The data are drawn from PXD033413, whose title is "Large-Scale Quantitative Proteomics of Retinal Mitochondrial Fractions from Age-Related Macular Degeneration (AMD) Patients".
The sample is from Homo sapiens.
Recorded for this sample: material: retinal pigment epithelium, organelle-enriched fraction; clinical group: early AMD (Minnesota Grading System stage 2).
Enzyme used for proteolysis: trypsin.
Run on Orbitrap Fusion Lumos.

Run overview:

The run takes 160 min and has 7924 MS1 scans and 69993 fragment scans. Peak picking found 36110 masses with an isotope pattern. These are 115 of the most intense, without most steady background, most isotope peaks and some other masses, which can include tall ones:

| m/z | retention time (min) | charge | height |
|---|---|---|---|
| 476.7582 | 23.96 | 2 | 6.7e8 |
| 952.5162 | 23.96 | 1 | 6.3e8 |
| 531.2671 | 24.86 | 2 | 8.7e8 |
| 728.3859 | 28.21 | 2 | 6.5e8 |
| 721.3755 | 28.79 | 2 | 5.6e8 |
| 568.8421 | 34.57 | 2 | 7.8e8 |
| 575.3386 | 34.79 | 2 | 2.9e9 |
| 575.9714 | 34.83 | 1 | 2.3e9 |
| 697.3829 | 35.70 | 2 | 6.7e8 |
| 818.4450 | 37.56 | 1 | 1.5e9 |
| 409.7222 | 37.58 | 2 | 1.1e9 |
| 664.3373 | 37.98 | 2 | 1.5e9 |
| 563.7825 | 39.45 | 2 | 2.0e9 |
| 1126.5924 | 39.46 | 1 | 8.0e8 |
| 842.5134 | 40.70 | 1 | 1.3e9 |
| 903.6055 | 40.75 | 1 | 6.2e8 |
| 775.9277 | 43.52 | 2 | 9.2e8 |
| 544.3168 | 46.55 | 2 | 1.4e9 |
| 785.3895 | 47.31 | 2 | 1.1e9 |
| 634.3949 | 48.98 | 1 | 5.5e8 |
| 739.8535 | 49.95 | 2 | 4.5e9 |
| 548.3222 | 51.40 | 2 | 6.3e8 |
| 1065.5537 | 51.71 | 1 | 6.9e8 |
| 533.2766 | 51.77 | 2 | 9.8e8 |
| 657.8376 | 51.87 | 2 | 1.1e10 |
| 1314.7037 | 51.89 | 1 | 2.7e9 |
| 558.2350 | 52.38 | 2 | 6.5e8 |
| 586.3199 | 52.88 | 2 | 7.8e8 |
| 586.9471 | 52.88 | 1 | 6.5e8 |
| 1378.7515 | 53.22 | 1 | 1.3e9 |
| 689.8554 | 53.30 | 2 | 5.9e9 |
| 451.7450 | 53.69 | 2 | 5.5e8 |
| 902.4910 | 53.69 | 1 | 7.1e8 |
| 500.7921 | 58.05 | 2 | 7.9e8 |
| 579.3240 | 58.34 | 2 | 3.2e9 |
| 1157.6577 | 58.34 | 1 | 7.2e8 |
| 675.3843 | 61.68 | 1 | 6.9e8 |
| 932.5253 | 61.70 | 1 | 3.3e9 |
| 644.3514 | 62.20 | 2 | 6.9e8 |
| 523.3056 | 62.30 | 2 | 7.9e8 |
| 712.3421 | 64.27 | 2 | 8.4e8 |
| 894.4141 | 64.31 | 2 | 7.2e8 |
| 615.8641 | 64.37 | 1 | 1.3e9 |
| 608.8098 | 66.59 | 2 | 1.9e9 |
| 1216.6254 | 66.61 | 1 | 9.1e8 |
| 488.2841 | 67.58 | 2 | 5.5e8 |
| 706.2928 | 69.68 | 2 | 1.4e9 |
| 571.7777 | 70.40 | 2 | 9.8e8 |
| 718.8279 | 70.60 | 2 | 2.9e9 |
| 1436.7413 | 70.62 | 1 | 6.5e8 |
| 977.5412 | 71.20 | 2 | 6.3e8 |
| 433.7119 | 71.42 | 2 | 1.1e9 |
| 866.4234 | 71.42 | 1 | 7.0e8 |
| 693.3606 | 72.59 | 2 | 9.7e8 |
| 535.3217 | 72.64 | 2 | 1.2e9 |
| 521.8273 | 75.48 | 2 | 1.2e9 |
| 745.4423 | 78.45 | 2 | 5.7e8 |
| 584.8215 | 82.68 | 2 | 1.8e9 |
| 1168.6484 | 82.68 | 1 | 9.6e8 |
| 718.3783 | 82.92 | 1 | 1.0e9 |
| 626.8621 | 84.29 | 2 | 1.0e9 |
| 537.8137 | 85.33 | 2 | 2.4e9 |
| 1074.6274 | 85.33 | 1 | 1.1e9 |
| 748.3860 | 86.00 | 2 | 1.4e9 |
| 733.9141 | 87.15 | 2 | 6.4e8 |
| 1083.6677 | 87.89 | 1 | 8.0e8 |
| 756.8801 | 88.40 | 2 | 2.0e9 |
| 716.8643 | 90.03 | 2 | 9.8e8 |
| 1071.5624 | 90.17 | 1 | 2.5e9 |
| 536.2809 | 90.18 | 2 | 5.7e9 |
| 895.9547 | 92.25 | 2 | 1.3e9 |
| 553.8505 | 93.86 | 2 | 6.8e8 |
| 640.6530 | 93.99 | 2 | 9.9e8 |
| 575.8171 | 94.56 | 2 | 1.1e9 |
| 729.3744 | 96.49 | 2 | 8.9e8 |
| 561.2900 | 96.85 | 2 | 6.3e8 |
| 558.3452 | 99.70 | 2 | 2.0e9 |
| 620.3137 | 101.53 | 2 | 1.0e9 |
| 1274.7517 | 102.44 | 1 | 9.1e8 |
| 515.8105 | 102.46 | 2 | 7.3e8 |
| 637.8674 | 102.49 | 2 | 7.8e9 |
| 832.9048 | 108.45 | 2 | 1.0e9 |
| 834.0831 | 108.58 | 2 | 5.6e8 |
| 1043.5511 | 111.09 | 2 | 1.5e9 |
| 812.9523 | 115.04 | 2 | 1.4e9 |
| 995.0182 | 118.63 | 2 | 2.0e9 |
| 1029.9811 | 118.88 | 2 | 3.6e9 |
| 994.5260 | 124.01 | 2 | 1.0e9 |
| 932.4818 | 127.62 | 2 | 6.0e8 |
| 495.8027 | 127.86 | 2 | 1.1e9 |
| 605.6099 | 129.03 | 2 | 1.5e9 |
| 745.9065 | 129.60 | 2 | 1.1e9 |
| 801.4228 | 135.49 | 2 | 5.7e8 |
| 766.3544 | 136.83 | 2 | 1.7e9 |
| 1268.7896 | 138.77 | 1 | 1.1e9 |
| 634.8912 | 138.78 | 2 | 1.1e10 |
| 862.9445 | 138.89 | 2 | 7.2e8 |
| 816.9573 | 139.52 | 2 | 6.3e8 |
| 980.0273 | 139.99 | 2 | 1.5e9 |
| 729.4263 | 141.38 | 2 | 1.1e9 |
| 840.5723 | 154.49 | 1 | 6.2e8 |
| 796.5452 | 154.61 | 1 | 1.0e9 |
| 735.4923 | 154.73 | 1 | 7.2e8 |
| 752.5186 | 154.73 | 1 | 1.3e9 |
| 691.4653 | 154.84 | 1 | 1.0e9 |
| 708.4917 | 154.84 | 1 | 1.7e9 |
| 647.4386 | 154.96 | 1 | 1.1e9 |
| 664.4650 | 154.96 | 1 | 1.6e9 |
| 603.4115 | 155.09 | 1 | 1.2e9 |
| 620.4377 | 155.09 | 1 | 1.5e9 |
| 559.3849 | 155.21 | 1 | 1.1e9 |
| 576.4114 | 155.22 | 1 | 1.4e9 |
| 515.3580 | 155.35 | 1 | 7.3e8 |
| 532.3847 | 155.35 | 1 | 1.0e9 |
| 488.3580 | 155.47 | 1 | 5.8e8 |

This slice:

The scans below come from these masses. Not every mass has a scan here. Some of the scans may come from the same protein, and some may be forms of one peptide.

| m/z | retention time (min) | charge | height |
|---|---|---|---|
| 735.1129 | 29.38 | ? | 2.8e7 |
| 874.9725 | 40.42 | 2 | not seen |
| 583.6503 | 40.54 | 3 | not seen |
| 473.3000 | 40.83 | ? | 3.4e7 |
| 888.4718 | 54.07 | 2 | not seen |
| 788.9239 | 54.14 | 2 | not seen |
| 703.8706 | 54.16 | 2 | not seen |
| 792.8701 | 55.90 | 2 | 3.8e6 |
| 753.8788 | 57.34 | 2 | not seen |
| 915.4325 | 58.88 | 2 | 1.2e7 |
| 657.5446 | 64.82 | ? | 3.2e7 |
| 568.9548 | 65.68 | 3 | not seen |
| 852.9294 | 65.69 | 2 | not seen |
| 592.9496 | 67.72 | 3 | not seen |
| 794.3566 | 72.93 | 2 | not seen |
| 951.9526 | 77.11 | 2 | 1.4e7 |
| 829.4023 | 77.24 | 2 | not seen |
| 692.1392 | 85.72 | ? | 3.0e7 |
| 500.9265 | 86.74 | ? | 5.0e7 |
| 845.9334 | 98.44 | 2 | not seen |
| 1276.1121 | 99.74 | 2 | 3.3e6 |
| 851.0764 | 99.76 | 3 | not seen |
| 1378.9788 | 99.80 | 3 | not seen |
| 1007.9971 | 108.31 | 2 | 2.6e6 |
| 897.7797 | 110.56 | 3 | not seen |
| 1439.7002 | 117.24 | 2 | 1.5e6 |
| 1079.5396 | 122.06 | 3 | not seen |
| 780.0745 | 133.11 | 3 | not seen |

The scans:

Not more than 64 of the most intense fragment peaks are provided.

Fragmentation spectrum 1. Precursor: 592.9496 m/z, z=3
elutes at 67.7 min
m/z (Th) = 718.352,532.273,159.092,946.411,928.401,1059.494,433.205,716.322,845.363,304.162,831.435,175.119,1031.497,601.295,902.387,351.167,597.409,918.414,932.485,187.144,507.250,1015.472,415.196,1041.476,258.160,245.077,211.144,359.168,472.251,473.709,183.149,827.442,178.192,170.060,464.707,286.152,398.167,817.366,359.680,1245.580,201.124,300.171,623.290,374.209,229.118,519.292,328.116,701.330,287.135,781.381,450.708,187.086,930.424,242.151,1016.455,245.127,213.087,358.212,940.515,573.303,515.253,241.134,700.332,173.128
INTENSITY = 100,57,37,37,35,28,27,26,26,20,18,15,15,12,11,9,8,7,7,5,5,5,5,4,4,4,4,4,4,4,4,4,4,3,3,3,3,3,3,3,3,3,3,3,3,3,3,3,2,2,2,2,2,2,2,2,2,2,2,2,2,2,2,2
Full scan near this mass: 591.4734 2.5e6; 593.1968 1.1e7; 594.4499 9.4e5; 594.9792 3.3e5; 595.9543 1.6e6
Fragment matches: 175.12 [y1] | 304.16 [y2] | 433.21 [y3] | 532.27 [y4] | 718.35 [y5] | 359.68 [y5^2+] | 831.44 [y6] | 932.49 [y7] | 359.17 [b3] | 472.25 [b4] | 601.30 [b5] | 716.32 [b6] | 845.36 [b7] | 946.41 [b8] | 473.71 [b8^2+] | 1059.49 [b9] | 1245.58 [b10] | 623.29 [b10^2+] | 286.15 [y2-H2O] | 287.14 [y2-NH3] | 415.20 [y3-H2O] | 701.33 [y5-NH3] | 351.17 [y5-NH3^2+] | 928.40 [b8-H2O] | 464.71 [b8-H2O^2+] | 1041.48 [b9-H2O] | 573.30 [a5] | 817.37 [a7] | 918.41 [a8] | 1031.50 [a9] | 201.12 [int(DL-CO)] | 229.12 [int(DL)] | 245.08 [int(ED)] | 300.17 [int(LW)] | 159.09 [imm. W]
Likeliest peptide: SRDLEDETLWVEER
Confidence in the match: 99%

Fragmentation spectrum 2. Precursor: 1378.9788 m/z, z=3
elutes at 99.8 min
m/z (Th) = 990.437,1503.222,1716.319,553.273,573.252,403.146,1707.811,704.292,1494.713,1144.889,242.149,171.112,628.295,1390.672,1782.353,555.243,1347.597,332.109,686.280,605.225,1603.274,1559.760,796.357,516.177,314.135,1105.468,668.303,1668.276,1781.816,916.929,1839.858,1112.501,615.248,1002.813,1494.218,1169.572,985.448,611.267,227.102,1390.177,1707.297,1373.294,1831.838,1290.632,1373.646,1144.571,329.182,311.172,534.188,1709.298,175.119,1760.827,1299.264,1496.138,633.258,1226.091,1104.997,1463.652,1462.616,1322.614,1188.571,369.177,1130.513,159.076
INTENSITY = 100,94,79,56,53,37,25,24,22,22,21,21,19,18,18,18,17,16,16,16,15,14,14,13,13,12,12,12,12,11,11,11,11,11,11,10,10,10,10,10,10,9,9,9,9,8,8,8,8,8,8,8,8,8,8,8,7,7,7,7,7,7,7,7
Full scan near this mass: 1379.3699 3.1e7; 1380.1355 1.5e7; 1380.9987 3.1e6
Fragment matches: 175.12 [y1] | 553.27 [y4] | 668.30 [y5] | 796.36 [y6] | 990.44 [y8] | 1105.47 [y9] | 1347.60 [y11] | 1462.62 [y12] | 1760.83 [y15] | 1831.84 [y16] | 1169.57 [y20^2+] | 1226.09 [y21^2+] | 1390.18 [y24^2+] | 1503.22 [y26^2+] | 1559.76 [y27^2+] | 1603.27 [y28^2+] | 1716.32 [y30^2+] | 171.11 [b2] | 242.15 [b3] | 329.18 [b4] | 573.25 [b6] | 704.29 [b7] | 1130.51 [b11] | 1494.22 [y26-H2O^2+] | 1494.71 [y26-NH3^2+] | 1707.30 [y30-H2O^2+] | 1707.81 [y30-NH3^2+] | 311.17 [b4-H2O] | 555.24 [b6-H2O] | 686.28 [b7-H2O] | 1112.50 [b11-H2O] | 1373.29 [precursor-NH3^3+] | 159.08 [int(AS)] | 227.10 [int(PE)] | 314.14 [int(PES)] | 332.11 [int(SED)] | 403.15 [int(ASED)] | 1390.67 [y24^2+ M+1]
Likeliest peptide: AVASEDMPESLPEAEQLLQQHAGIKDEIDGHQDSYQR
Confidence in the match: 99%

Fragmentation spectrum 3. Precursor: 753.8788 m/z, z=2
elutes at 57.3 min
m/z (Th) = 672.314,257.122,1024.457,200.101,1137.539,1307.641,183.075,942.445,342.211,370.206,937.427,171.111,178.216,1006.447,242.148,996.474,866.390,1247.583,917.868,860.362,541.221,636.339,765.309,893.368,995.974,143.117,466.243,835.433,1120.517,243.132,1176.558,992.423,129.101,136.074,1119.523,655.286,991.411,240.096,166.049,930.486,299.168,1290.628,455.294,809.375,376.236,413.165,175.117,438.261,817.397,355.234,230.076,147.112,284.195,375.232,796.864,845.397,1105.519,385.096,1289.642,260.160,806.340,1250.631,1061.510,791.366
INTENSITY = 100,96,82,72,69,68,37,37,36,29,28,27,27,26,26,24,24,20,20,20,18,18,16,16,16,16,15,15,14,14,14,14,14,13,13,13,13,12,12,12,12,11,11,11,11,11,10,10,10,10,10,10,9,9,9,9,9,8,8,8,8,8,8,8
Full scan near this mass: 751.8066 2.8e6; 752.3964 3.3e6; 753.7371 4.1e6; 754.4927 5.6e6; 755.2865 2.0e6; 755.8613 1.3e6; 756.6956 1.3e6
Fragment matches: 260.16 [y2] | 672.31 [y6] | 809.38 [y7] | 866.39 [y8] | 937.43 [y9] | 1024.46 [y10] | 1137.54 [y11] | 1250.63 [y12] | 1307.64 [y13] | 200.10 [b2] | 257.12 [b3] | 370.21 [b4] | 835.43 [b9] | 1247.58 [b13] | 242.15 [y2-H2O] | 243.13 [y2-NH3] | 655.29 [y6-NH3] | 791.37 [y7-H2O] | 1006.45 [y10-H2O] | 1119.52 [y11-H2O] | 1120.52 [y11-NH3] | 1289.64 [y13-H2O] | 1290.63 [y13-NH3] | 183.08 [b2-NH3] | 240.10 [b3-NH3] | 342.21 [a4] | 143.12 [int(GL-CO)] | 171.11 [int(GL)] | 284.20 [int(GLL)] | 299.17 [int(QGL)] | 413.17 [int(PEGE)] | 541.22 [int(PEGEQ)]
Likeliest peptide: AQGLLSAGHPEGEQI
Confidence in the match: 99%

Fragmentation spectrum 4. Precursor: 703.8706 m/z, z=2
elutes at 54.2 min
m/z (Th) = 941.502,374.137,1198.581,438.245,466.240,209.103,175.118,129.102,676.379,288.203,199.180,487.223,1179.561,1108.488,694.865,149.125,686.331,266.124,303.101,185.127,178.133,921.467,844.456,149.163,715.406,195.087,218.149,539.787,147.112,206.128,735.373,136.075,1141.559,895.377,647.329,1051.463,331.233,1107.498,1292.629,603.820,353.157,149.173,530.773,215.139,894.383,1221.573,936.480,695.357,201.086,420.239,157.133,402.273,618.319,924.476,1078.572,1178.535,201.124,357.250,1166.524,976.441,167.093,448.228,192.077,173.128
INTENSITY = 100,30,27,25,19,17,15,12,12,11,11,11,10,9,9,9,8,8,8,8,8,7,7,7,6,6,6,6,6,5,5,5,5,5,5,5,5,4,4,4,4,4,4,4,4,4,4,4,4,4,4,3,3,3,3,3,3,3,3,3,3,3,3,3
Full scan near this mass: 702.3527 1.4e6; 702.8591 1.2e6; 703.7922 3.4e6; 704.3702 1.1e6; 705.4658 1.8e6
Fragment matches: 175.12 [y1] | 288.20 [y2] | 715.41 [y6] | 844.46 [y7] | 941.50 [y8] | 1078.57 [y9] | 539.79 [y9^2+] | 603.82 [y11^2+] | 647.33 [y12^2+] | 201.12 [b2] | 466.24 [b5] | 924.48 [y8-NH3] | 530.77 [y9-H2O^2+] | 448.23 [b5-H2O] | 173.13 [a2] | 438.25 [a5] | 694.87 [precursor-H2O^2+] | 695.36 [precursor-NH3^2+] | 266.12 [int(AGH)] | 353.16 [int(SAGH)]
Likeliest peptide: LSAGHPEGEQIIR
Confidence in the match: 99%

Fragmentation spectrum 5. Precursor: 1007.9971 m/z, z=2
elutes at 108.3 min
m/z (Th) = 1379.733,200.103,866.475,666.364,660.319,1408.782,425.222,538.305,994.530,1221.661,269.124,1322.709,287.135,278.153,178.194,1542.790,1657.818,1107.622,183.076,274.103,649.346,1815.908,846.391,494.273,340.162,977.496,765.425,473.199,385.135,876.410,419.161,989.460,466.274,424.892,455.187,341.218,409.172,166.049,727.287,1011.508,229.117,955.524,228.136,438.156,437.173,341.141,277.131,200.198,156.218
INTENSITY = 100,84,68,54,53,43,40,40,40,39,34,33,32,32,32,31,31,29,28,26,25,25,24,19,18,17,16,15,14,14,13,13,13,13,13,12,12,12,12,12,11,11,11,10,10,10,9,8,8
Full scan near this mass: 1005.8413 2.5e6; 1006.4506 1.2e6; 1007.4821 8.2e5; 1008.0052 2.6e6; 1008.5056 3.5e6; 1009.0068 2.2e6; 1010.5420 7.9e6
Fragment matches: 278.15 [y2] | 425.22 [y3] | 538.31 [y4] | 666.36 [y5] | 765.43 [y6] | 866.48 [y7] | 994.53 [y8] | 1107.62 [y9] | 1221.66 [y10] | 1322.71 [y11] | 1379.73 [y12] | 1542.79 [y13] | 1657.82 [y14] | 1815.91 [y16] | 200.10 [b2] | 287.14 [b3] | 473.20 [b5] | 649.35 [y5-NH3] | 977.50 [y8-NH3] | 183.08 [b2-NH3] | 269.12 [b3-H2O] | 340.16 [b4-H2O] | 341.14 [b4-NH3] | 455.19 [b5-H2O] | 228.14 [int(NL)] | 274.10 [int(SAD)] | 341.22 [int(VQL)]
Likeliest peptide: AQSADYGTNLQTVQLFMK
Confidence in the match: 99%

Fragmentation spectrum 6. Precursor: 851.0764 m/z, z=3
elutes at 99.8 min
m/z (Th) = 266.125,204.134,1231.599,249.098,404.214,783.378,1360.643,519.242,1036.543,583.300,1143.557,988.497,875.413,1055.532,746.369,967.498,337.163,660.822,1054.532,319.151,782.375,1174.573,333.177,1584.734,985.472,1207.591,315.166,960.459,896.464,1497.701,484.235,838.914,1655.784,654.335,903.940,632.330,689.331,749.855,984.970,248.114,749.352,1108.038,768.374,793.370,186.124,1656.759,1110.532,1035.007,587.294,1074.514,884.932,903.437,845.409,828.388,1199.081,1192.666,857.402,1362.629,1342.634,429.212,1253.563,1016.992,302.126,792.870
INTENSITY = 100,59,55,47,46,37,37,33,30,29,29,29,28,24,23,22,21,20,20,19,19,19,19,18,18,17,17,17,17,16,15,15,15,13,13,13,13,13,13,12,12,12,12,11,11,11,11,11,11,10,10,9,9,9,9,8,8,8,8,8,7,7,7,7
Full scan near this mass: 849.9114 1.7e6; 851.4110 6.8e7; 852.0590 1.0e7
Fragment matches: 204.13 [y2] | 333.18 [y3] | 404.21 [y4] | 519.24 [y5] | 632.33 [y6] | 746.37 [y7] | 875.41 [y8] | 988.50 [y9] | 1174.57 [y10] | 1231.60 [y11] | 1360.64 [y12] | 1497.70 [y13] | 749.35 [y13^2+] | 1584.73 [y14] | 792.87 [y14^2+] | 828.39 [y15^2+] | 884.93 [y16^2+] | 984.97 [y18^2+] | 1108.04 [y20^2+] | 1143.56 [y21^2+] | 1207.59 [y22^2+] | 266.13 [b2] | 337.16 [b3] | 484.24 [b4] | 583.30 [b5] | 654.34 [b6] | 783.38 [b7] | 896.46 [b8] | 967.50 [b9] | 1054.53 [b10] | 660.82 [b12^2+] | 689.33 [b13^2+] | 782.38 [b14^2+] | 838.91 [b15^2+] | 903.44 [b16^2+] | 960.46 [b17^2+] | 1016.99 [b18^2+] | 1074.51 [b19^2+] | 186.12 [y2-H2O] | 315.17 [y3-H2O] | 857.40 [y8-H2O] | 1342.63 [y12-H2O] | 1199.08 [y22-NH3^2+] | 248.11 [b2-H2O] | 249.10 [b2-NH3] | 319.15 [b3-H2O] | 587.29 [b11-H2O^2+] | 845.41 [precursor-NH3^3+] | 429.21 [int(WLE)] | 749.86 [y13^2+ M+1] | 793.37 [y14^2+ M+1] | 903.94 [b16^2+ M+1] | 985.47 [y18^2+ M+1] | 1055.53 [b10 M+1]
Likeliest peptide: HQAFVAELASHEGWLENIDAEGK
Confidence in the match: 99%

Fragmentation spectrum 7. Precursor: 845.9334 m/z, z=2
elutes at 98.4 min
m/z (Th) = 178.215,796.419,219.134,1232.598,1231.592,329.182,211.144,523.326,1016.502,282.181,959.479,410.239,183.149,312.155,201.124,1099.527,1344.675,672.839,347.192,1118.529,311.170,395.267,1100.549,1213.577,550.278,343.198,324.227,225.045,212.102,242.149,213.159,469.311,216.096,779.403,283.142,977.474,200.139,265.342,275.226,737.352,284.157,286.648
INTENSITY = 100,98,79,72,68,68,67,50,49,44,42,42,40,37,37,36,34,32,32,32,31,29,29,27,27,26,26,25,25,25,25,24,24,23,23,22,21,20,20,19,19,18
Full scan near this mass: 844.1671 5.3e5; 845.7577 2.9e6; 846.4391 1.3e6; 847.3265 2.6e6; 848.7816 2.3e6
Fragment matches: 219.13 [y2] | 347.19 [y3] | 211.14 [b2] | 324.23 [b3] | 395.27 [b4] | 523.33 [b5] | 796.42 [b8] | 959.48 [b9] | 1016.50 [b10] | 1231.59 [b12] | 1344.68 [b13] | 201.12 [y2-H2O] | 329.18 [y3-H2O] | 1213.58 [b12-H2O] | 183.15 [a2] | 216.10 [int(QS)] | 242.15 [int(LQ)] | 282.18 [int(PLA)] | 343.20 [int(LQT)] | 410.24 [int(PLAQ)] | 1232.60 [b12 M+1]
Likeliest peptide: LPLAQSADYGTNLQTV
Confidence in the match: 98%

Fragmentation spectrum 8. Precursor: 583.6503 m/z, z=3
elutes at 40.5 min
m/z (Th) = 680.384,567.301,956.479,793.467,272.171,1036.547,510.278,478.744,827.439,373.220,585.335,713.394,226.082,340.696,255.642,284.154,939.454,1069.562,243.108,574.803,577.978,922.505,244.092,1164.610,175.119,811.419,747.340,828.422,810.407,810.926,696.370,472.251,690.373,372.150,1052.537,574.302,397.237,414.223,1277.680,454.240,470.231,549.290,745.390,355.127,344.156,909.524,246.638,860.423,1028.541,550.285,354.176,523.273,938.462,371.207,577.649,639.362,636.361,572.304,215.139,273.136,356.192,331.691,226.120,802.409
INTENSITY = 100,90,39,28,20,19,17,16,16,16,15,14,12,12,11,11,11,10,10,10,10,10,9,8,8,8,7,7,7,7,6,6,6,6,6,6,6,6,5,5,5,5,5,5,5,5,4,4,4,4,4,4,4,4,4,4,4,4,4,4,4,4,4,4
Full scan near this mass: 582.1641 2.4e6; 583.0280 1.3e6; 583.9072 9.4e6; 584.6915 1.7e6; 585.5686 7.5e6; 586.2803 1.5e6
Fragment matches: 175.12 [y1] | 272.17 [y2] | 373.22 [y3] | 510.28 [y4] | 255.64 [y4^2+] | 567.30 [y5] | 284.15 [y5^2+] | 680.38 [y6] | 340.70 [y6^2+] | 793.47 [y7] | 397.24 [y7^2+] | 922.51 [y8] | 1036.55 [y9] | 1164.61 [y10] | 810.93 [y14^2+] | 371.21 [b3] | 472.25 [b4] | 585.34 [b5] | 713.39 [b6] | 827.44 [b7] | 414.22 [b7^2+] | 956.48 [b8] | 478.74 [b8^2+] | 1069.56 [b9] | 356.19 [y3-NH3] | 246.64 [y4-H2O^2+] | 549.29 [y5-H2O] | 331.69 [y6-H2O^2+] | 574.30 [y10-NH3^2+] | 745.39 [y13-NH3^2+] | 802.41 [y14-NH3^2+] | 226.12 [b2-NH3] | 354.18 [b3-NH3] | 454.24 [b4-H2O] | 696.37 [b6-NH3] | 810.41 [b7-NH3] | 938.46 [b8-H2O] | 939.45 [b8-NH3] | 470.23 [b8-NH3^2+] | 1052.54 [b9-NH3] | 577.65 [precursor-H2O^3+] | 577.98 [precursor-NH3^3+] | 215.14 [int(TL)] | 226.08 [int(NE-H2O)] | 243.11 [int(NQ)] | 244.09 [int(NE)] | 344.16 [int(NQT)] | 372.15 [int(QNE)]
Likeliest peptide: KNQTLQNEILGHTPR
Confidence in the match: 99%

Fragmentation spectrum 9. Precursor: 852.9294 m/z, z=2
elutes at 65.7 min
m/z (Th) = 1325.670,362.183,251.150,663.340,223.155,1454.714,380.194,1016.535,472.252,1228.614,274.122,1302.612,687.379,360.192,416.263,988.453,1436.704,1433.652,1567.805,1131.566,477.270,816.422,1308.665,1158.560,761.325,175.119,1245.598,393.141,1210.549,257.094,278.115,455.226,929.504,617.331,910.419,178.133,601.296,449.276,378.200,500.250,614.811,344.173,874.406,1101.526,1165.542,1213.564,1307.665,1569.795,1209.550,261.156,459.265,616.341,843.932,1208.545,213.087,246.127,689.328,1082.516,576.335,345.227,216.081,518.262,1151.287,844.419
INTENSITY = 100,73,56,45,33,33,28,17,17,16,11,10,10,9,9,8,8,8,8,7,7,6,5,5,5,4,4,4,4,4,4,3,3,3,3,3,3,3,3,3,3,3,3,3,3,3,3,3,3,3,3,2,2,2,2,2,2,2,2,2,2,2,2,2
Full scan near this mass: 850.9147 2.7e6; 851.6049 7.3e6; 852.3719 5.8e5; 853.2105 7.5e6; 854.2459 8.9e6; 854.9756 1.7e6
Fragment matches: 175.12 [y1] | 345.23 [y3] | 416.26 [y4] | 616.34 [y6] | 687.38 [y7] | 816.42 [y8] | 929.50 [y9] | 1016.54 [y10] | 1131.57 [y11] | 1228.61 [y12] | 614.81 [y12^2+] | 1325.67 [y13] | 663.34 [y13^2+] | 1454.71 [y14] | 1567.81 [y15] | 251.15 [b2] | 380.19 [b3] | 689.33 [b6] | 1307.67 [y13-H2O] | 1436.70 [y14-H2O] | 362.18 [b3-H2O] | 223.16 [a2] | 843.93 [precursor-H2O^2+] | 844.42 [precursor-NH3^2+] | 213.09 [int(PD)]
Likeliest peptide: HLEPPDSLEAAEAGIR
Confidence in the match: 99%

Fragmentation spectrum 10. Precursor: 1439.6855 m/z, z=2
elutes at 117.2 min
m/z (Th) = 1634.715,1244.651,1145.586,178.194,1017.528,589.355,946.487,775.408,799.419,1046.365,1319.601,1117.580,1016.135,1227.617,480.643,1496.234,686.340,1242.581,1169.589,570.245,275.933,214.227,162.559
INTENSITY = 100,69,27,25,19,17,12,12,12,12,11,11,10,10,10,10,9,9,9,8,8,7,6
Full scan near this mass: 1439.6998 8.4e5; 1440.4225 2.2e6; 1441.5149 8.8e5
Fragment matches: 589.36 [y5] | 775.41 [y7] | 1319.60 [y13] | 1634.72 [y16] | 686.34 [b6] | 799.42 [b7] | 946.49 [b8] | 1017.53 [b9] | 1145.59 [b10] | 1244.65 [b11] | 1227.62 [b11-NH3] | 1117.58 [a10]
Likeliest peptide: KEELGELFAQVPSMGEEGGDADLSIEK
Confidence in the match: 90%

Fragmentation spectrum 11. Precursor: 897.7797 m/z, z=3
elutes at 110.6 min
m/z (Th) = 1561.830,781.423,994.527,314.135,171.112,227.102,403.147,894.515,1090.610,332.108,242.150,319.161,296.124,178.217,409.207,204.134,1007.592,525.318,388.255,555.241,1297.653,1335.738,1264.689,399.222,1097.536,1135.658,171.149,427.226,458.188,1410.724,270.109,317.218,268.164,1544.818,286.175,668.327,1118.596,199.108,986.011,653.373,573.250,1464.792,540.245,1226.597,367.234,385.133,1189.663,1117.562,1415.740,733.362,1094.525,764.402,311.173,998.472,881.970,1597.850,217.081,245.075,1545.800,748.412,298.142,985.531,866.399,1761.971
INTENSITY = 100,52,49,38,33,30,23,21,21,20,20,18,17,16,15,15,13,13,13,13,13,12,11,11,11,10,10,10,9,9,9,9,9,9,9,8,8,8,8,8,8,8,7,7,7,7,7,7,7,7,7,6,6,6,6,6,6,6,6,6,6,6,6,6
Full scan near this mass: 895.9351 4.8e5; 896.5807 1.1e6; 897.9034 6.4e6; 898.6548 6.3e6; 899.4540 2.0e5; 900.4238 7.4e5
Relative to scan 2, this peptide measures about 1443.60 Da lighter. Recurring here: that scan's b2, b3 and b6. Shifted by that mass, divided by the ion's charge: that scan's y30^2+ to 994.53 (y18^2+ here).
Fragment matches: 317.22 [y3] | 388.26 [y4] | 525.32 [y5] | 653.37 [y6] | 894.52 [y8] | 1007.59 [y9] | 1135.66 [y10] | 1264.69 [y11] | 1335.74 [y12] | 1464.79 [y13] | 1561.83 [y14] | 994.53 [y18^2+] | 1117.56 [y20^2+] | 171.11 [b2] | 242.15 [b3] | 573.25 [b6] | 764.40 [y7-NH3] | 1544.82 [y14-NH3] | 986.01 [y18-NH3^2+] | 311.17 [b4-H2O] | 555.24 [b6-H2O] | 199.11 [int(PE-CO)] | 217.08 [int(SE)] | 227.10 [int(PE)] | 245.08 [int(ED)] | 296.12 [int(PES-H2O)] | 298.14 [int(PEA)] | 314.14 [int(PES)] | 332.11 [int(SED)] | 403.15 [int(ASED)] | 458.19 [int(EAEQ)] | 668.33 [int(PEAEQL)]
Likeliest peptide: AVASEDMPESLPEAEQLLQQHAGIK
Confidence in the match: 99%

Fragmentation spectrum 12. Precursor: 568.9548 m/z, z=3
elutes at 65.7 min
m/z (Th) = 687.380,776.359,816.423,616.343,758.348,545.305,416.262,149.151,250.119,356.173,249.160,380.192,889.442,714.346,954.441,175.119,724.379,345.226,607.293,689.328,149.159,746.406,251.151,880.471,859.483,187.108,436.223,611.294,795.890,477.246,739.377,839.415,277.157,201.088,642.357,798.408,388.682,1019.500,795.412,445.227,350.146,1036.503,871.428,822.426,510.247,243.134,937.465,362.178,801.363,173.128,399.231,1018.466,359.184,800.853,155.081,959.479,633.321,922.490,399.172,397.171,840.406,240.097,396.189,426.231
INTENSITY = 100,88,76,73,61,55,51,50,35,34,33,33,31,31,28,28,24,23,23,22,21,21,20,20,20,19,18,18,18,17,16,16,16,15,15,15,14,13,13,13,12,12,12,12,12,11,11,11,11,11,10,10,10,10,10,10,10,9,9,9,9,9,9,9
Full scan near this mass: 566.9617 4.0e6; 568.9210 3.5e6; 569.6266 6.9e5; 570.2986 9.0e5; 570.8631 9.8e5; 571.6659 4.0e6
The same neutral mass as scan 9, at another charge and at about the same time. The peaks in common include that scan's b3, b6, y1, y3, y4, y6, y7 and y8.
Fragment matches: 175.12 [y1] | 345.23 [y3] | 416.26 [y4] | 545.31 [y5] | 616.34 [y6] | 687.38 [y7] | 816.42 [y8] | 251.15 [b2] | 380.19 [b3] | 477.25 [b4] | 689.33 [b6] | 776.36 [b7] | 388.68 [b7^2+] | 889.44 [b8] | 445.23 [b8^2+] | 399.23 [y4-NH3] | 798.41 [y8-H2O] | 758.35 [b7-H2O] | 871.43 [b8-H2O] | 436.22 [b8-H2O^2+] | 201.09 [int(EA)] | 243.13 [int(LE)] | 397.17 [int(PPDS)]
Likeliest peptide: HLEPPDSLEAAEAGIR
Confidence in the match: 99%

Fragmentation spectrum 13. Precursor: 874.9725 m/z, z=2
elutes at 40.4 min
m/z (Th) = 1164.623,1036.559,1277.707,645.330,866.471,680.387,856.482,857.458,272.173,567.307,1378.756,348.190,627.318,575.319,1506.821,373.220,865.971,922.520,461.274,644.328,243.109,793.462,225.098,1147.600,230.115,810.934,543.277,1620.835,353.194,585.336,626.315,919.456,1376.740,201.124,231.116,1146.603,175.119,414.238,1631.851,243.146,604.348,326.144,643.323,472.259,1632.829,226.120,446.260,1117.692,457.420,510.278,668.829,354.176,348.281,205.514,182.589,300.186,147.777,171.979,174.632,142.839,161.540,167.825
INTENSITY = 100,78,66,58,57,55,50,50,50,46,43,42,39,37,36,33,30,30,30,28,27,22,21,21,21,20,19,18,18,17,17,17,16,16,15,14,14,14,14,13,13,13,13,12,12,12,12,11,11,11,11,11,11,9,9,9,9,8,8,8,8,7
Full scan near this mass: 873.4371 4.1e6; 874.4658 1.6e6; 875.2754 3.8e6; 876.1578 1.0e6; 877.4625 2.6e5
The same neutral mass as scan 8, at another charge and at about the same time. Shared peaks include that scan's y4, y5, y6, y7, y8, y9, y10 and y14^2+.
Fragment matches: 175.12 [y1] | 272.17 [y2] | 373.22 [y3] | 510.28 [y4] | 567.31 [y5] | 680.39 [y6] | 793.46 [y7] | 922.52 [y8] | 1036.56 [y9] | 1164.62 [y10] | 1277.71 [y11] | 1378.76 [y12] | 1506.82 [y13] | 1620.84 [y14] | 810.93 [y14^2+] | 243.15 [b2] | 472.26 [b4] | 585.34 [b5] | 1376.74 [b12] | 1146.60 [y10-H2O] | 1147.60 [y10-NH3] | 226.12 [b2-NH3] | 353.19 [b3-H2O] | 354.18 [b3-NH3] | 865.97 [precursor-H2O^2+] | 866.47 [precursor-NH3^2+] | 230.12 [int(QT)] | 243.11 [int(NQ)]
Likeliest peptide: KNQTLQNEILGHTPR
Confidence in the match: 99%

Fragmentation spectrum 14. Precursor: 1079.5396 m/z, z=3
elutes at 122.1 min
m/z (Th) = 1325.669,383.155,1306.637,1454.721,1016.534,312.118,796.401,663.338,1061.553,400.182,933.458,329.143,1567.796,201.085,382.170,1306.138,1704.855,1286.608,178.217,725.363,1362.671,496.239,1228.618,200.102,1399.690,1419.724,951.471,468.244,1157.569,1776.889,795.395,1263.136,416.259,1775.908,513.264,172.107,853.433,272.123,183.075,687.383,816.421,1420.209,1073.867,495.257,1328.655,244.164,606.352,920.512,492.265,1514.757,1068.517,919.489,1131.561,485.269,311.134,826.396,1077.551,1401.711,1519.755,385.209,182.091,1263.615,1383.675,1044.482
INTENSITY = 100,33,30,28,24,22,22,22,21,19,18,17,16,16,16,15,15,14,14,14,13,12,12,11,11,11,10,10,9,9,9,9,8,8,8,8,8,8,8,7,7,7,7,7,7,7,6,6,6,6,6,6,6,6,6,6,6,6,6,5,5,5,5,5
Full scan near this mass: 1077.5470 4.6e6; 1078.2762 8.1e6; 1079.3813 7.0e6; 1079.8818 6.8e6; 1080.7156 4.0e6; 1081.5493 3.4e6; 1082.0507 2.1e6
Relative to scan 9, this peptide measures about 1531.75 Da heavier. Shared peaks include that scan's y8, y10, y11, y12, y13, y13^2+, y14 and y15.
Fragment matches: 416.26 [y4] | 687.38 [y7] | 816.42 [y8] | 1016.53 [y10] | 1131.56 [y11] | 1228.62 [y12] | 1325.67 [y13] | 663.34 [y13^2+] | 1454.72 [y14] | 1567.80 [y15] | 1704.86 [y16] | 1775.91 [y17] | 1306.14 [y24^2+] | 1362.67 [y25^2+] | 200.10 [b2] | 329.14 [b3] | 400.18 [b4] | 513.26 [b5] | 1068.52 [y20-NH3^2+] | 182.09 [b2-H2O] | 183.08 [b2-NH3] | 311.13 [b3-H2O] | 312.12 [b3-NH3] | 382.17 [b4-H2O] | 383.16 [b4-NH3] | 495.26 [b5-H2O] | 496.24 [b5-NH3] | 1514.76 [b14-H2O] | 826.40 [b15-H2O^2+] | 172.11 [a2] | 485.27 [a5] | 1073.87 [precursor-NH3^3+] | 201.09 [int(AE)] | 272.12 [int(AEA)] | 385.21 [int(AEAI)] | 1306.64 [y24^2+ M+1]
Likeliest peptide: QAEAILSNQEYTLAHLEPPDSLEAAEAGIR
Confidence in the match: 99%

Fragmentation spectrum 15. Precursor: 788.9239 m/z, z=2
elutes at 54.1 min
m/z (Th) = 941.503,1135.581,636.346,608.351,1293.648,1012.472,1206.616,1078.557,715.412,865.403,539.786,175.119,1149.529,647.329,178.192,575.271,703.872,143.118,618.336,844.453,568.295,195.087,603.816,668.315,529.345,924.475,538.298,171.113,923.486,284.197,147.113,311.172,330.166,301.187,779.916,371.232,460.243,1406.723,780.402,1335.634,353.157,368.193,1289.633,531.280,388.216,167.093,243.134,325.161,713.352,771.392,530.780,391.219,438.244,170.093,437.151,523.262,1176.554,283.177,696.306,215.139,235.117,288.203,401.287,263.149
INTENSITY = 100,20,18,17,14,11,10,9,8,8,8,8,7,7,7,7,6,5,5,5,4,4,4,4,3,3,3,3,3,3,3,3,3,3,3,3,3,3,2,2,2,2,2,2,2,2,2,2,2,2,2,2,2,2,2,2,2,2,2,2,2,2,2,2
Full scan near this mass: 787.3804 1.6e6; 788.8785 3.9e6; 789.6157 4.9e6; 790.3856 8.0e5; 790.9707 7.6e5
Against scan 4, this peptide measures about 170.11 Da heavier. The peaks in common include scan 4's y2, y6, y7, y8, y9, y9^2+, y11^2+ and y12^2+. Moved by the same mass: that scan's b2 to 371.23 (b4 here), b5 to 636.35 (b7 here).
Fragment matches: 175.12 [y1] | 288.20 [y2] | 401.29 [y3] | 529.35 [y4] | 715.41 [y6] | 844.45 [y7] | 941.50 [y8] | 1078.56 [y9] | 539.79 [y9^2+] | 1135.58 [y10] | 568.30 [y10^2+] | 1206.62 [y11] | 603.82 [y11^2+] | 1293.65 [y12] | 647.33 [y12^2+] | 1406.72 [y13] | 703.87 [y13^2+] | 171.11 [b2] | 284.20 [b3] | 371.23 [b4] | 636.35 [b7] | 460.24 [b10^2+] | 1176.55 [b12] | 1289.63 [b13] | 923.49 [y8-H2O] | 924.48 [y8-NH3] | 530.78 [y9-H2O^2+] | 531.28 [y9-NH3^2+] | 618.34 [b7-H2O] | 143.12 [a2] | 608.35 [a7] | 779.92 [precursor-H2O^2+] | 780.40 [precursor-NH3^2+] | 167.09 [int(GH-CO)] | 195.09 [int(GH)] | 235.12 [int(HP)] | 353.16 [int(SAGH)]
Likeliest peptide: GLLSAGHPEGEQIIR
Confidence in the match: 99%

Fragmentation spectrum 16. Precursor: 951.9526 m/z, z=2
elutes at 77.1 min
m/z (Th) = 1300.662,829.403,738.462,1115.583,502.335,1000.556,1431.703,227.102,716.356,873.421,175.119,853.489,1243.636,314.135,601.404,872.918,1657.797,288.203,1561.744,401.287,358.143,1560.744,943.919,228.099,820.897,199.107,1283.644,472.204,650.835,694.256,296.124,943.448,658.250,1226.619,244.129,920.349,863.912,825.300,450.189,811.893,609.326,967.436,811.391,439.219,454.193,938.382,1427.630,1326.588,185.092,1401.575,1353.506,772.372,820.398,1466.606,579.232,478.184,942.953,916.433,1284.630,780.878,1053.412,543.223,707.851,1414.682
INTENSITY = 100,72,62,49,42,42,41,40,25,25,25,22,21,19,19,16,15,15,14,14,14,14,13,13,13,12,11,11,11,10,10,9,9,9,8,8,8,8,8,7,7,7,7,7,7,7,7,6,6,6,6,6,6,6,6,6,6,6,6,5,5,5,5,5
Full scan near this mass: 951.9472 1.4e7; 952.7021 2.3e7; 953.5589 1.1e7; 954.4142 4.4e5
Fragment matches: 175.12 [y1] | 288.20 [y2] | 401.29 [y3] | 502.34 [y4] | 601.40 [y5] | 738.46 [y6] | 853.49 [y7] | 1000.56 [y8] | 1115.58 [y9] | 1243.64 [y10] | 1300.66 [y11] | 650.84 [y11^2+] | 1431.70 [y12] | 716.36 [y12^2+] | 1560.74 [y13] | 780.88 [y13^2+] | 1657.80 [y14] | 829.40 [y14^2+] | 872.92 [y15^2+] | 916.43 [y16^2+] | 472.20 [b5] | 1401.58 [b13] | 1226.62 [y10-NH3] | 1283.64 [y11-NH3] | 1414.68 [y12-NH3] | 820.40 [y14-H2O^2+] | 820.90 [y14-NH3^2+] | 863.91 [y15-H2O^2+] | 228.10 [b3-H2O] | 454.19 [b5-H2O] | 942.95 [precursor-H2O^2+] | 943.45 [precursor-NH3^2+] | 185.09 [int(SP)] | 199.11 [int(PE-CO)] | 227.10 [int(PE)] | 296.12 [int(SPE-H2O)] | 314.14 [int(SPE)] | 358.14 [int(PEM)] | 543.22 [int(PEMGQ)] | 658.25 [int(PEMGQD)] | 873.42 [y15^2+ M+1] | 1561.74 [y13 M+1]
Likeliest peptide: ASSPEMGQDFDHVTLLR
Confidence in the match: 99%

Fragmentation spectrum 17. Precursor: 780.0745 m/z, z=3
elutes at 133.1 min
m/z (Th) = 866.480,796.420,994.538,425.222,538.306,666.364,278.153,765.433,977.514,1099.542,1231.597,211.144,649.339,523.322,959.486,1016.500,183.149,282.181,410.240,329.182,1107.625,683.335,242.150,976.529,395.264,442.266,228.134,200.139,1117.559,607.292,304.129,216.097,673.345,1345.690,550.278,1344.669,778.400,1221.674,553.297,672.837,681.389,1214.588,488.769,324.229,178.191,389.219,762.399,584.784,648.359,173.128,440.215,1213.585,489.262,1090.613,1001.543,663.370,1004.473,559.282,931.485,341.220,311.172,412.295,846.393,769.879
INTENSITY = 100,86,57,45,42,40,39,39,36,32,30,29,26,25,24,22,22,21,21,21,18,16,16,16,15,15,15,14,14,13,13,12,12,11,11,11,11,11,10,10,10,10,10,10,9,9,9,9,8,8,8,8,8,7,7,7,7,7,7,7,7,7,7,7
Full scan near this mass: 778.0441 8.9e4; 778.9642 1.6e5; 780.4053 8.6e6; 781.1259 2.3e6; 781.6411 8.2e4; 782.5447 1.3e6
Against scan 5, the neutral mass is about 323.22 Da heavier. The peaks in common include that scan's y3, y4, y5, y6, y7, y8, y9 and y10. Moved by the same mass: that scan's b2 to 523.32 (b5 here), b5 to 796.42 (b8 here).
Fragment matches: 278.15 [y2] | 425.22 [y3] | 538.31 [y4] | 666.36 [y5] | 765.43 [y6] | 866.48 [y7] | 994.54 [y8] | 1107.63 [y9] | 1221.67 [y10] | 211.14 [b2] | 324.23 [b3] | 395.26 [b4] | 523.32 [b5] | 681.39 [b7] | 796.42 [b8] | 959.49 [b9] | 1016.50 [b10] | 1117.56 [b11] | 1231.60 [b12] | 1344.67 [b13] | 649.34 [y5-NH3] | 976.53 [y8-H2O] | 977.51 [y8-NH3] | 488.77 [y8-H2O^2+] | 489.26 [y8-NH3^2+] | 778.40 [b8-H2O] | 1099.54 [b11-H2O] | 1213.59 [b12-H2O] | 183.15 [a2] | 931.49 [a9] | 200.14 [int(NL-CO)] | 216.10 [int(QS)] | 228.13 [int(NL)] | 242.15 [int(LQ)] | 282.18 [int(PLA)] | 311.17 [int(TNL-H2O)] | 329.18 [int(TNL)] | 341.22 [int(VQL)] | 389.22 [int(QLF)] | 410.24 [int(PLAQ)] | 442.27 [int(LQTV)] | 1214.59 [b12-H2O M+1]
Likeliest peptide: LPLAQSADYGTNLQTVQLFMK
Confidence in the match: 98%

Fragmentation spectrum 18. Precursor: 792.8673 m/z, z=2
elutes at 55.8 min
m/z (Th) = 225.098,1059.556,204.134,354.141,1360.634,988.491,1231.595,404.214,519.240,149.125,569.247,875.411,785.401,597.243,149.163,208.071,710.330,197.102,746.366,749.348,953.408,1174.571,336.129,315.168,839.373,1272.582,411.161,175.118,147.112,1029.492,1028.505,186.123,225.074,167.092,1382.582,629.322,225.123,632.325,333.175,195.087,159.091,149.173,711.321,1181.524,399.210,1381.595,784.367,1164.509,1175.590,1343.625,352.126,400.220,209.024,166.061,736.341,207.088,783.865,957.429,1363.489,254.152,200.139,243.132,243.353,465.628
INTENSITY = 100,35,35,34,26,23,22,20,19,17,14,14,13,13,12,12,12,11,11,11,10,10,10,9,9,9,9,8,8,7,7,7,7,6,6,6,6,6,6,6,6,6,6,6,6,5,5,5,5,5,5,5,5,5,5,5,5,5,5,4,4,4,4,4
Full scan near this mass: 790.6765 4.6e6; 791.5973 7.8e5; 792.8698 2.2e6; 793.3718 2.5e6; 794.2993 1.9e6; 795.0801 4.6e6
Compared with scan 6, the neutral mass is about 966.49 Da lighter. Recurring here: that scan's y6, y7, y8, y9, y10, y11, y12 and y13^2+.
Fragment matches: 147.11 [y1] | 204.13 [y2] | 333.18 [y3] | 404.21 [y4] | 519.24 [y5] | 632.33 [y6] | 746.37 [y7] | 875.41 [y8] | 988.49 [y9] | 1174.57 [y10] | 1231.60 [y11] | 1360.63 [y12] | 749.35 [y13^2+] | 225.10 [b2] | 354.14 [b3] | 411.16 [b4] | 597.24 [b5] | 710.33 [b6] | 839.37 [b7] | 953.41 [b8] | 1181.52 [b10] | 1381.60 [b12] | 186.12 [y2-H2O] | 315.17 [y3-H2O] | 207.09 [b2-H2O] | 336.13 [b3-H2O] | 197.10 [a2] | 569.25 [a5] | 783.87 [precursor-H2O^2+] | 225.12 [int(LE-H2O)] | 243.13 [int(LE)] | 159.09 [imm. W] | 784.37 [precursor-H2O^2+ M+1]
Likeliest peptide: SHEGWLENIDAEGK
Confidence in the match: 99%

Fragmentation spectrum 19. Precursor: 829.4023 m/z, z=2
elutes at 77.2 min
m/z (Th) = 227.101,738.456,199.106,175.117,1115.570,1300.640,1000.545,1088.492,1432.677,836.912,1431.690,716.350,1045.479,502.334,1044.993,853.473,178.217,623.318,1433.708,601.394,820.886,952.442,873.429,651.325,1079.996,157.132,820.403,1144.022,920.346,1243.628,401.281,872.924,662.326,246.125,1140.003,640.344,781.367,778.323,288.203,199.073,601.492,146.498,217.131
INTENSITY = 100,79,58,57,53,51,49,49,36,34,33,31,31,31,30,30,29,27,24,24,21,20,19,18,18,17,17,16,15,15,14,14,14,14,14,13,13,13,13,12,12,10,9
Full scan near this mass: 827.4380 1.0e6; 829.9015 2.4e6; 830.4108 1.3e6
Against scan 16, this peptide measures about 245.10 Da lighter. Recurring here: that scan's y6, y7, y8, y9, y10, y11, y12 and y12^2+. Moved by the same mass: that scan's b5 to 227.10 (b2 here).
Fragment matches: 175.12 [y1] | 288.20 [y2] | 401.28 [y3] | 502.33 [y4] | 601.39 [y5] | 738.46 [y6] | 853.47 [y7] | 1000.55 [y8] | 1115.57 [y9] | 1243.63 [y10] | 1300.64 [y11] | 1431.69 [y12] | 716.35 [y12^2+] | 227.10 [b2] | 920.35 [b8] | 199.11 [a2] | 820.40 [precursor-H2O^2+] | 820.89 [precursor-NH3^2+]
Likeliest peptide: PEMGQDFDHVTLLR
Confidence in the match: 99%

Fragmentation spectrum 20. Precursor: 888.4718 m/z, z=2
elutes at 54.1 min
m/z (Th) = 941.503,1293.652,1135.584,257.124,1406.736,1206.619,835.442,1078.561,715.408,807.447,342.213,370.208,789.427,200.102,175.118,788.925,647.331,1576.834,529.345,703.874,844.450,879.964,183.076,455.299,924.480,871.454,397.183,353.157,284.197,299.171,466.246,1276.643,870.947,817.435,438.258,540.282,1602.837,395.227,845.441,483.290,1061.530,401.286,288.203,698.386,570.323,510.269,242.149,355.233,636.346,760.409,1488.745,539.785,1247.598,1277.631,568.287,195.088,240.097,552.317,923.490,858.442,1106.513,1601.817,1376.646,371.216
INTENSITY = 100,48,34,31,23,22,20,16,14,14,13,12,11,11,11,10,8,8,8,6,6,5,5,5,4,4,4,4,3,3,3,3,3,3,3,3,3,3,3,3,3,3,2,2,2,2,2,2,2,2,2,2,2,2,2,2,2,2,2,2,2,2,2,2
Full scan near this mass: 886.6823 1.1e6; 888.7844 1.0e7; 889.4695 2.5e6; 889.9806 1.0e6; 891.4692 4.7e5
Relative to scan 15, the neutral mass is about 199.10 Da heavier. The peaks in common include that scan's y9, y9^2+, y10, y11, y12, y12^2+, y13 and y13^2+. Shifted by that mass: that scan's b2 to 370.21 (b4 here), b3 to 483.29 (b5 here), b4 to 570.32 (b6 here), b7 to 835.44 (b9 here), b13 to 1488.75 (b15 here).
Fragment matches: 175.12 [y1] | 288.20 [y2] | 401.29 [y3] | 529.35 [y4] | 715.41 [y6] | 844.45 [y7] | 941.50 [y8] | 1078.56 [y9] | 539.79 [y9^2+] | 1135.58 [y10] | 1206.62 [y11] | 1293.65 [y12] | 647.33 [y12^2+] | 1406.74 [y13] | 703.87 [y13^2+] | 760.41 [y14^2+] | 1576.83 [y15] | 788.93 [y15^2+] | 200.10 [b2] | 257.12 [b3] | 370.21 [b4] | 483.29 [b5] | 570.32 [b6] | 698.39 [b8] | 835.44 [b9] | 1061.53 [b11] | 1247.60 [b13] | 1488.75 [b15] | 1601.82 [b16] | 923.49 [y8-H2O] | 924.48 [y8-NH3] | 183.08 [b2-NH3] | 240.10 [b3-NH3] | 552.32 [b6-H2O] | 817.44 [b9-H2O] | 342.21 [a4] | 455.30 [a5] | 807.45 [a9] | 879.96 [precursor-NH3^2+] | 195.09 [int(GH)] | 242.15 [int(QI)] | 284.20 [int(GLL)] | 299.17 [int(QGL)] | 353.16 [int(SAGH)] | 355.23 [int(QII)] | 540.28 [y9^2+ M+1] | 789.43 [y15^2+ M+1]
Likeliest peptide: AQGLLSAGHPEGEQIIR
Confidence in the match: 99%

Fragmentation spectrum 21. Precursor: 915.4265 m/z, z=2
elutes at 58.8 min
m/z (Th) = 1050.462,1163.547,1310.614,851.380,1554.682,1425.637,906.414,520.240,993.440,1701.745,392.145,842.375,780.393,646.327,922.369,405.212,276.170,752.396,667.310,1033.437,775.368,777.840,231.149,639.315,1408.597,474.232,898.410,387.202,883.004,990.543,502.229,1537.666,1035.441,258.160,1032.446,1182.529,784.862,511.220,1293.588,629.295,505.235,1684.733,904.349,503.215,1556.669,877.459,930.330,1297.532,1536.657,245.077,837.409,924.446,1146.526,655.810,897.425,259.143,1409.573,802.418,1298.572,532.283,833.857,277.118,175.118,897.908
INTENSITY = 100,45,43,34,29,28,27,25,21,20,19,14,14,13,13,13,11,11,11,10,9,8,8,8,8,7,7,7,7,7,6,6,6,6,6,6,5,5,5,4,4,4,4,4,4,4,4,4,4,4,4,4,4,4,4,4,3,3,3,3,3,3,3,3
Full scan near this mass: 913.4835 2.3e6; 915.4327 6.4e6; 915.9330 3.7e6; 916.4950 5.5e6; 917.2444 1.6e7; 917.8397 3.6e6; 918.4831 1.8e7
Fragment matches: 532.28 [y4] | 646.33 [y5] | 775.37 [y6] | 906.41 [y7] | 993.44 [y8] | 1050.46 [y9] | 1163.55 [y10] | 1310.61 [y11] | 655.81 [y11^2+] | 1425.64 [y12] | 1554.68 [y13] | 777.84 [y13^2+] | 1701.75 [y14] | 851.38 [y14^2+] | 276.17 [b2] | 405.21 [b3] | 520.24 [b4] | 667.31 [b5] | 780.39 [b6] | 837.41 [b7] | 924.45 [b8] | 1298.57 [b11] | 784.86 [b13^2+] | 842.38 [b14^2+] | 629.30 [y5-NH3] | 1032.45 [y9-H2O] | 1033.44 [y9-NH3] | 1146.53 [y10-NH3] | 1293.59 [y11-NH3] | 1537.67 [y13-NH3] | 1684.73 [y14-NH3] | 258.16 [b2-H2O] | 259.14 [b2-NH3] | 387.20 [b3-H2O] | 502.23 [b4-H2O] | 503.22 [b4-NH3] | 833.86 [b14-NH3^2+] | 639.32 [a5] | 752.40 [a6] | 245.08 [int(ED)] | 277.12 [int(FE)] | 392.15 [int(FED)]
Likeliest peptide: KFEDFLGSMENNRDK
Confidence in the match: 99%

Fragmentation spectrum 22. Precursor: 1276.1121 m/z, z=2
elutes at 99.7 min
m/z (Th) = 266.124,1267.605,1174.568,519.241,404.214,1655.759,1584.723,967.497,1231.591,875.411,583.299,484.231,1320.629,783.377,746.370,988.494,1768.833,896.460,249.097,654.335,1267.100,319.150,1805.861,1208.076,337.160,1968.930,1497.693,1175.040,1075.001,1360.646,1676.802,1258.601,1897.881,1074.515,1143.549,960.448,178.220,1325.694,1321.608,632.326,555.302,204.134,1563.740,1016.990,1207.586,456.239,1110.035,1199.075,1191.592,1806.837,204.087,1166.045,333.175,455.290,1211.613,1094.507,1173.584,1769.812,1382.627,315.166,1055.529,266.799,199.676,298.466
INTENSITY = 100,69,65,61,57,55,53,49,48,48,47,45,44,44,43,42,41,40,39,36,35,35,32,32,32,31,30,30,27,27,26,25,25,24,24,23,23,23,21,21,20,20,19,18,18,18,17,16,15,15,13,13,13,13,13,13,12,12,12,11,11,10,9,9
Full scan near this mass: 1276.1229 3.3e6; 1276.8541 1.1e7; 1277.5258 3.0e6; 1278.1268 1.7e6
The same neutral mass as scan 6, at another charge and at about the same time. The peaks in common include scan 6's y9, y10, y11, y12, y13, y14, y21^2+ and y22^2+.
Fragment matches: 204.13 [y2] | 333.18 [y3] | 404.21 [y4] | 519.24 [y5] | 632.33 [y6] | 746.37 [y7] | 875.41 [y8] | 988.49 [y9] | 1174.57 [y10] | 1231.59 [y11] | 1360.65 [y12] | 1497.69 [y13] | 1584.72 [y14] | 1655.76 [y15] | 1768.83 [y16] | 1897.88 [y17] | 1968.93 [y18] | 1143.55 [y21^2+] | 1207.59 [y22^2+] | 266.12 [b2] | 337.16 [b3] | 484.23 [b4] | 583.30 [b5] | 654.34 [b6] | 783.38 [b7] | 896.46 [b8] | 967.50 [b9] | 1191.59 [b11] | 1320.63 [b12] | 1563.74 [b14] | 1676.80 [b15] | 1805.86 [b16] | 960.45 [b17^2+] | 1016.99 [b18^2+] | 1074.52 [b19^2+] | 1110.04 [b20^2+] | 315.17 [y3-H2O] | 1199.08 [y22-NH3^2+] | 249.10 [b2-NH3] | 319.15 [b3-H2O] | 1173.58 [b11-H2O] | 1166.05 [b21-NH3^2+] | 555.30 [a5] | 1267.10 [precursor-H2O^2+] | 1267.61 [precursor-NH3^2+]
Likeliest peptide: HQAFVAELASHEGWLENIDAEGK
Confidence in the match: 99%

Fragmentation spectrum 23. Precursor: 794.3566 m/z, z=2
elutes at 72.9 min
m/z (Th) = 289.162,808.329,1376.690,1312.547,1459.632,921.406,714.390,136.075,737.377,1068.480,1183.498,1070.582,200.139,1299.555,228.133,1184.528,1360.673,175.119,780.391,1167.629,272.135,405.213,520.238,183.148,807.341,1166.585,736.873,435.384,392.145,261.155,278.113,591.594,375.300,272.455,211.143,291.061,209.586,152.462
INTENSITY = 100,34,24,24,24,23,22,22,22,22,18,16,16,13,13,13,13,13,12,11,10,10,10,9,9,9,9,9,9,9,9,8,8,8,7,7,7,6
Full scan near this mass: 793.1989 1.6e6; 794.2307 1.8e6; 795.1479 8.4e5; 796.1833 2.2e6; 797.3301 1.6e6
Relative to scan 21, the neutral mass is about 242.14 Da lighter. Shared peaks include that scan's b3, b4 and b6. Shifted by that mass: that scan's y9 to 808.33 (y7 here), y10 to 921.41 (y8 here), y11 to 1068.48 (y9 here), y12 to 1183.50 (y10 here), y13 to 1312.55 (y11 here).
Fragment matches: 175.12 [y1] | 289.16 [y2] | 808.33 [y7] | 921.41 [y8] | 1068.48 [y9] | 1183.50 [y10] | 1312.55 [y11] | 1459.63 [y12] | 405.21 [b3] | 520.24 [b4] | 780.39 [b6] | 1184.53 [b10] | 1299.56 [b11] | 272.14 [y2-NH3] | 392.15 [int(FED)]
Likeliest peptide: KFEDFLGSMEN[Deamidated]NR
Confidence in the match: 99%

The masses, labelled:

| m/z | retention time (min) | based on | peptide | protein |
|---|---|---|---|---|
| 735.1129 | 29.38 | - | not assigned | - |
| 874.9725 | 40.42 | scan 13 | KNQTLQNEILGHTPR | SPTB |
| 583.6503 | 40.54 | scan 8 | KNQTLQNEILGHTPR | SPTB |
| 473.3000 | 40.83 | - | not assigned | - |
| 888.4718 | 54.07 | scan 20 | AQGLLSAGHPEGEQIIR | SPTB |
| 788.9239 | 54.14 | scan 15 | GLLSAGHPEGEQIIR | SPTB |
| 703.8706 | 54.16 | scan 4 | LSAGHPEGEQIIR | SPTB |
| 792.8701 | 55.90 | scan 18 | SHEGWLENIDAEGK | SPTB |
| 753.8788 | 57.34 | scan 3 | AQGLLSAGHPEGEQI | SPTB |
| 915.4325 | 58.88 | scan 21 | KFEDFLGSMENNRDK | SPTB |
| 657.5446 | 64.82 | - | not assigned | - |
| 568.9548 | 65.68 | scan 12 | HLEPPDSLEAAEAGIR | SPTB |
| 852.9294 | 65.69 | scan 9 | HLEPPDSLEAAEAGIR | SPTB |
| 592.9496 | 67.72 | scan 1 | SRDLEDETLWVEER | SPTB |
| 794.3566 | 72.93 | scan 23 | KFEDFLGSMEN[Deamidated]NR | SPTB |
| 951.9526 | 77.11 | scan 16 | ASSPEMGQDFDHVTLLR | SPTB |
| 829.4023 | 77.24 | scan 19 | PEMGQDFDHVTLLR | SPTB |
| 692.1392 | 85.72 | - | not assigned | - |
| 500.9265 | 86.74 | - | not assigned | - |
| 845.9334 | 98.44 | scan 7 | LPLAQSADYGTNLQTV | SPTB |
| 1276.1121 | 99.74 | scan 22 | HQAFVAELASHEGWLENIDAEGK | SPTB |
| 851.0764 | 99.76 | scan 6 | HQAFVAELASHEGWLENIDAEGK | SPTB |
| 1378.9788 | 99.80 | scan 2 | AVASEDMPESLPEAEQLLQQHAGIKDEIDGHQDSYQR | SPTB |
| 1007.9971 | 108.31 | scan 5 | AQSADYGTNLQTVQLFMK | SPTB |
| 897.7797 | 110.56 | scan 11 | AVASEDMPESLPEAEQLLQQHAGIK | SPTB |
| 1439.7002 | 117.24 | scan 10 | KEELGELFAQVPSMGEEGGDADLSIEK | SPTB |
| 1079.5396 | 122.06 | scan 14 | QAEAILSNQEYTLAHLEPPDSLEAAEAGIR | SPTB |
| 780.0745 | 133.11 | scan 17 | LPLAQSADYGTNLQTVQLFMK | SPTB |

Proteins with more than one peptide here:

- Scans 1, 2, 3, 4, 5, 6, 7, 8, 9, 10, 11, 12, 13, 14, 15, 16, 17, 18, 19, 20, 21, 22 and 23: 20 peptides of Spectrin beta chain, erythrocytic (SPTB, P11277). These scans cover residues 1083-1119, 1179-1223, 1315-1337, 1432-1458, 1484-1533, 1647-1663 and 1713-1729 of its 2137 residues.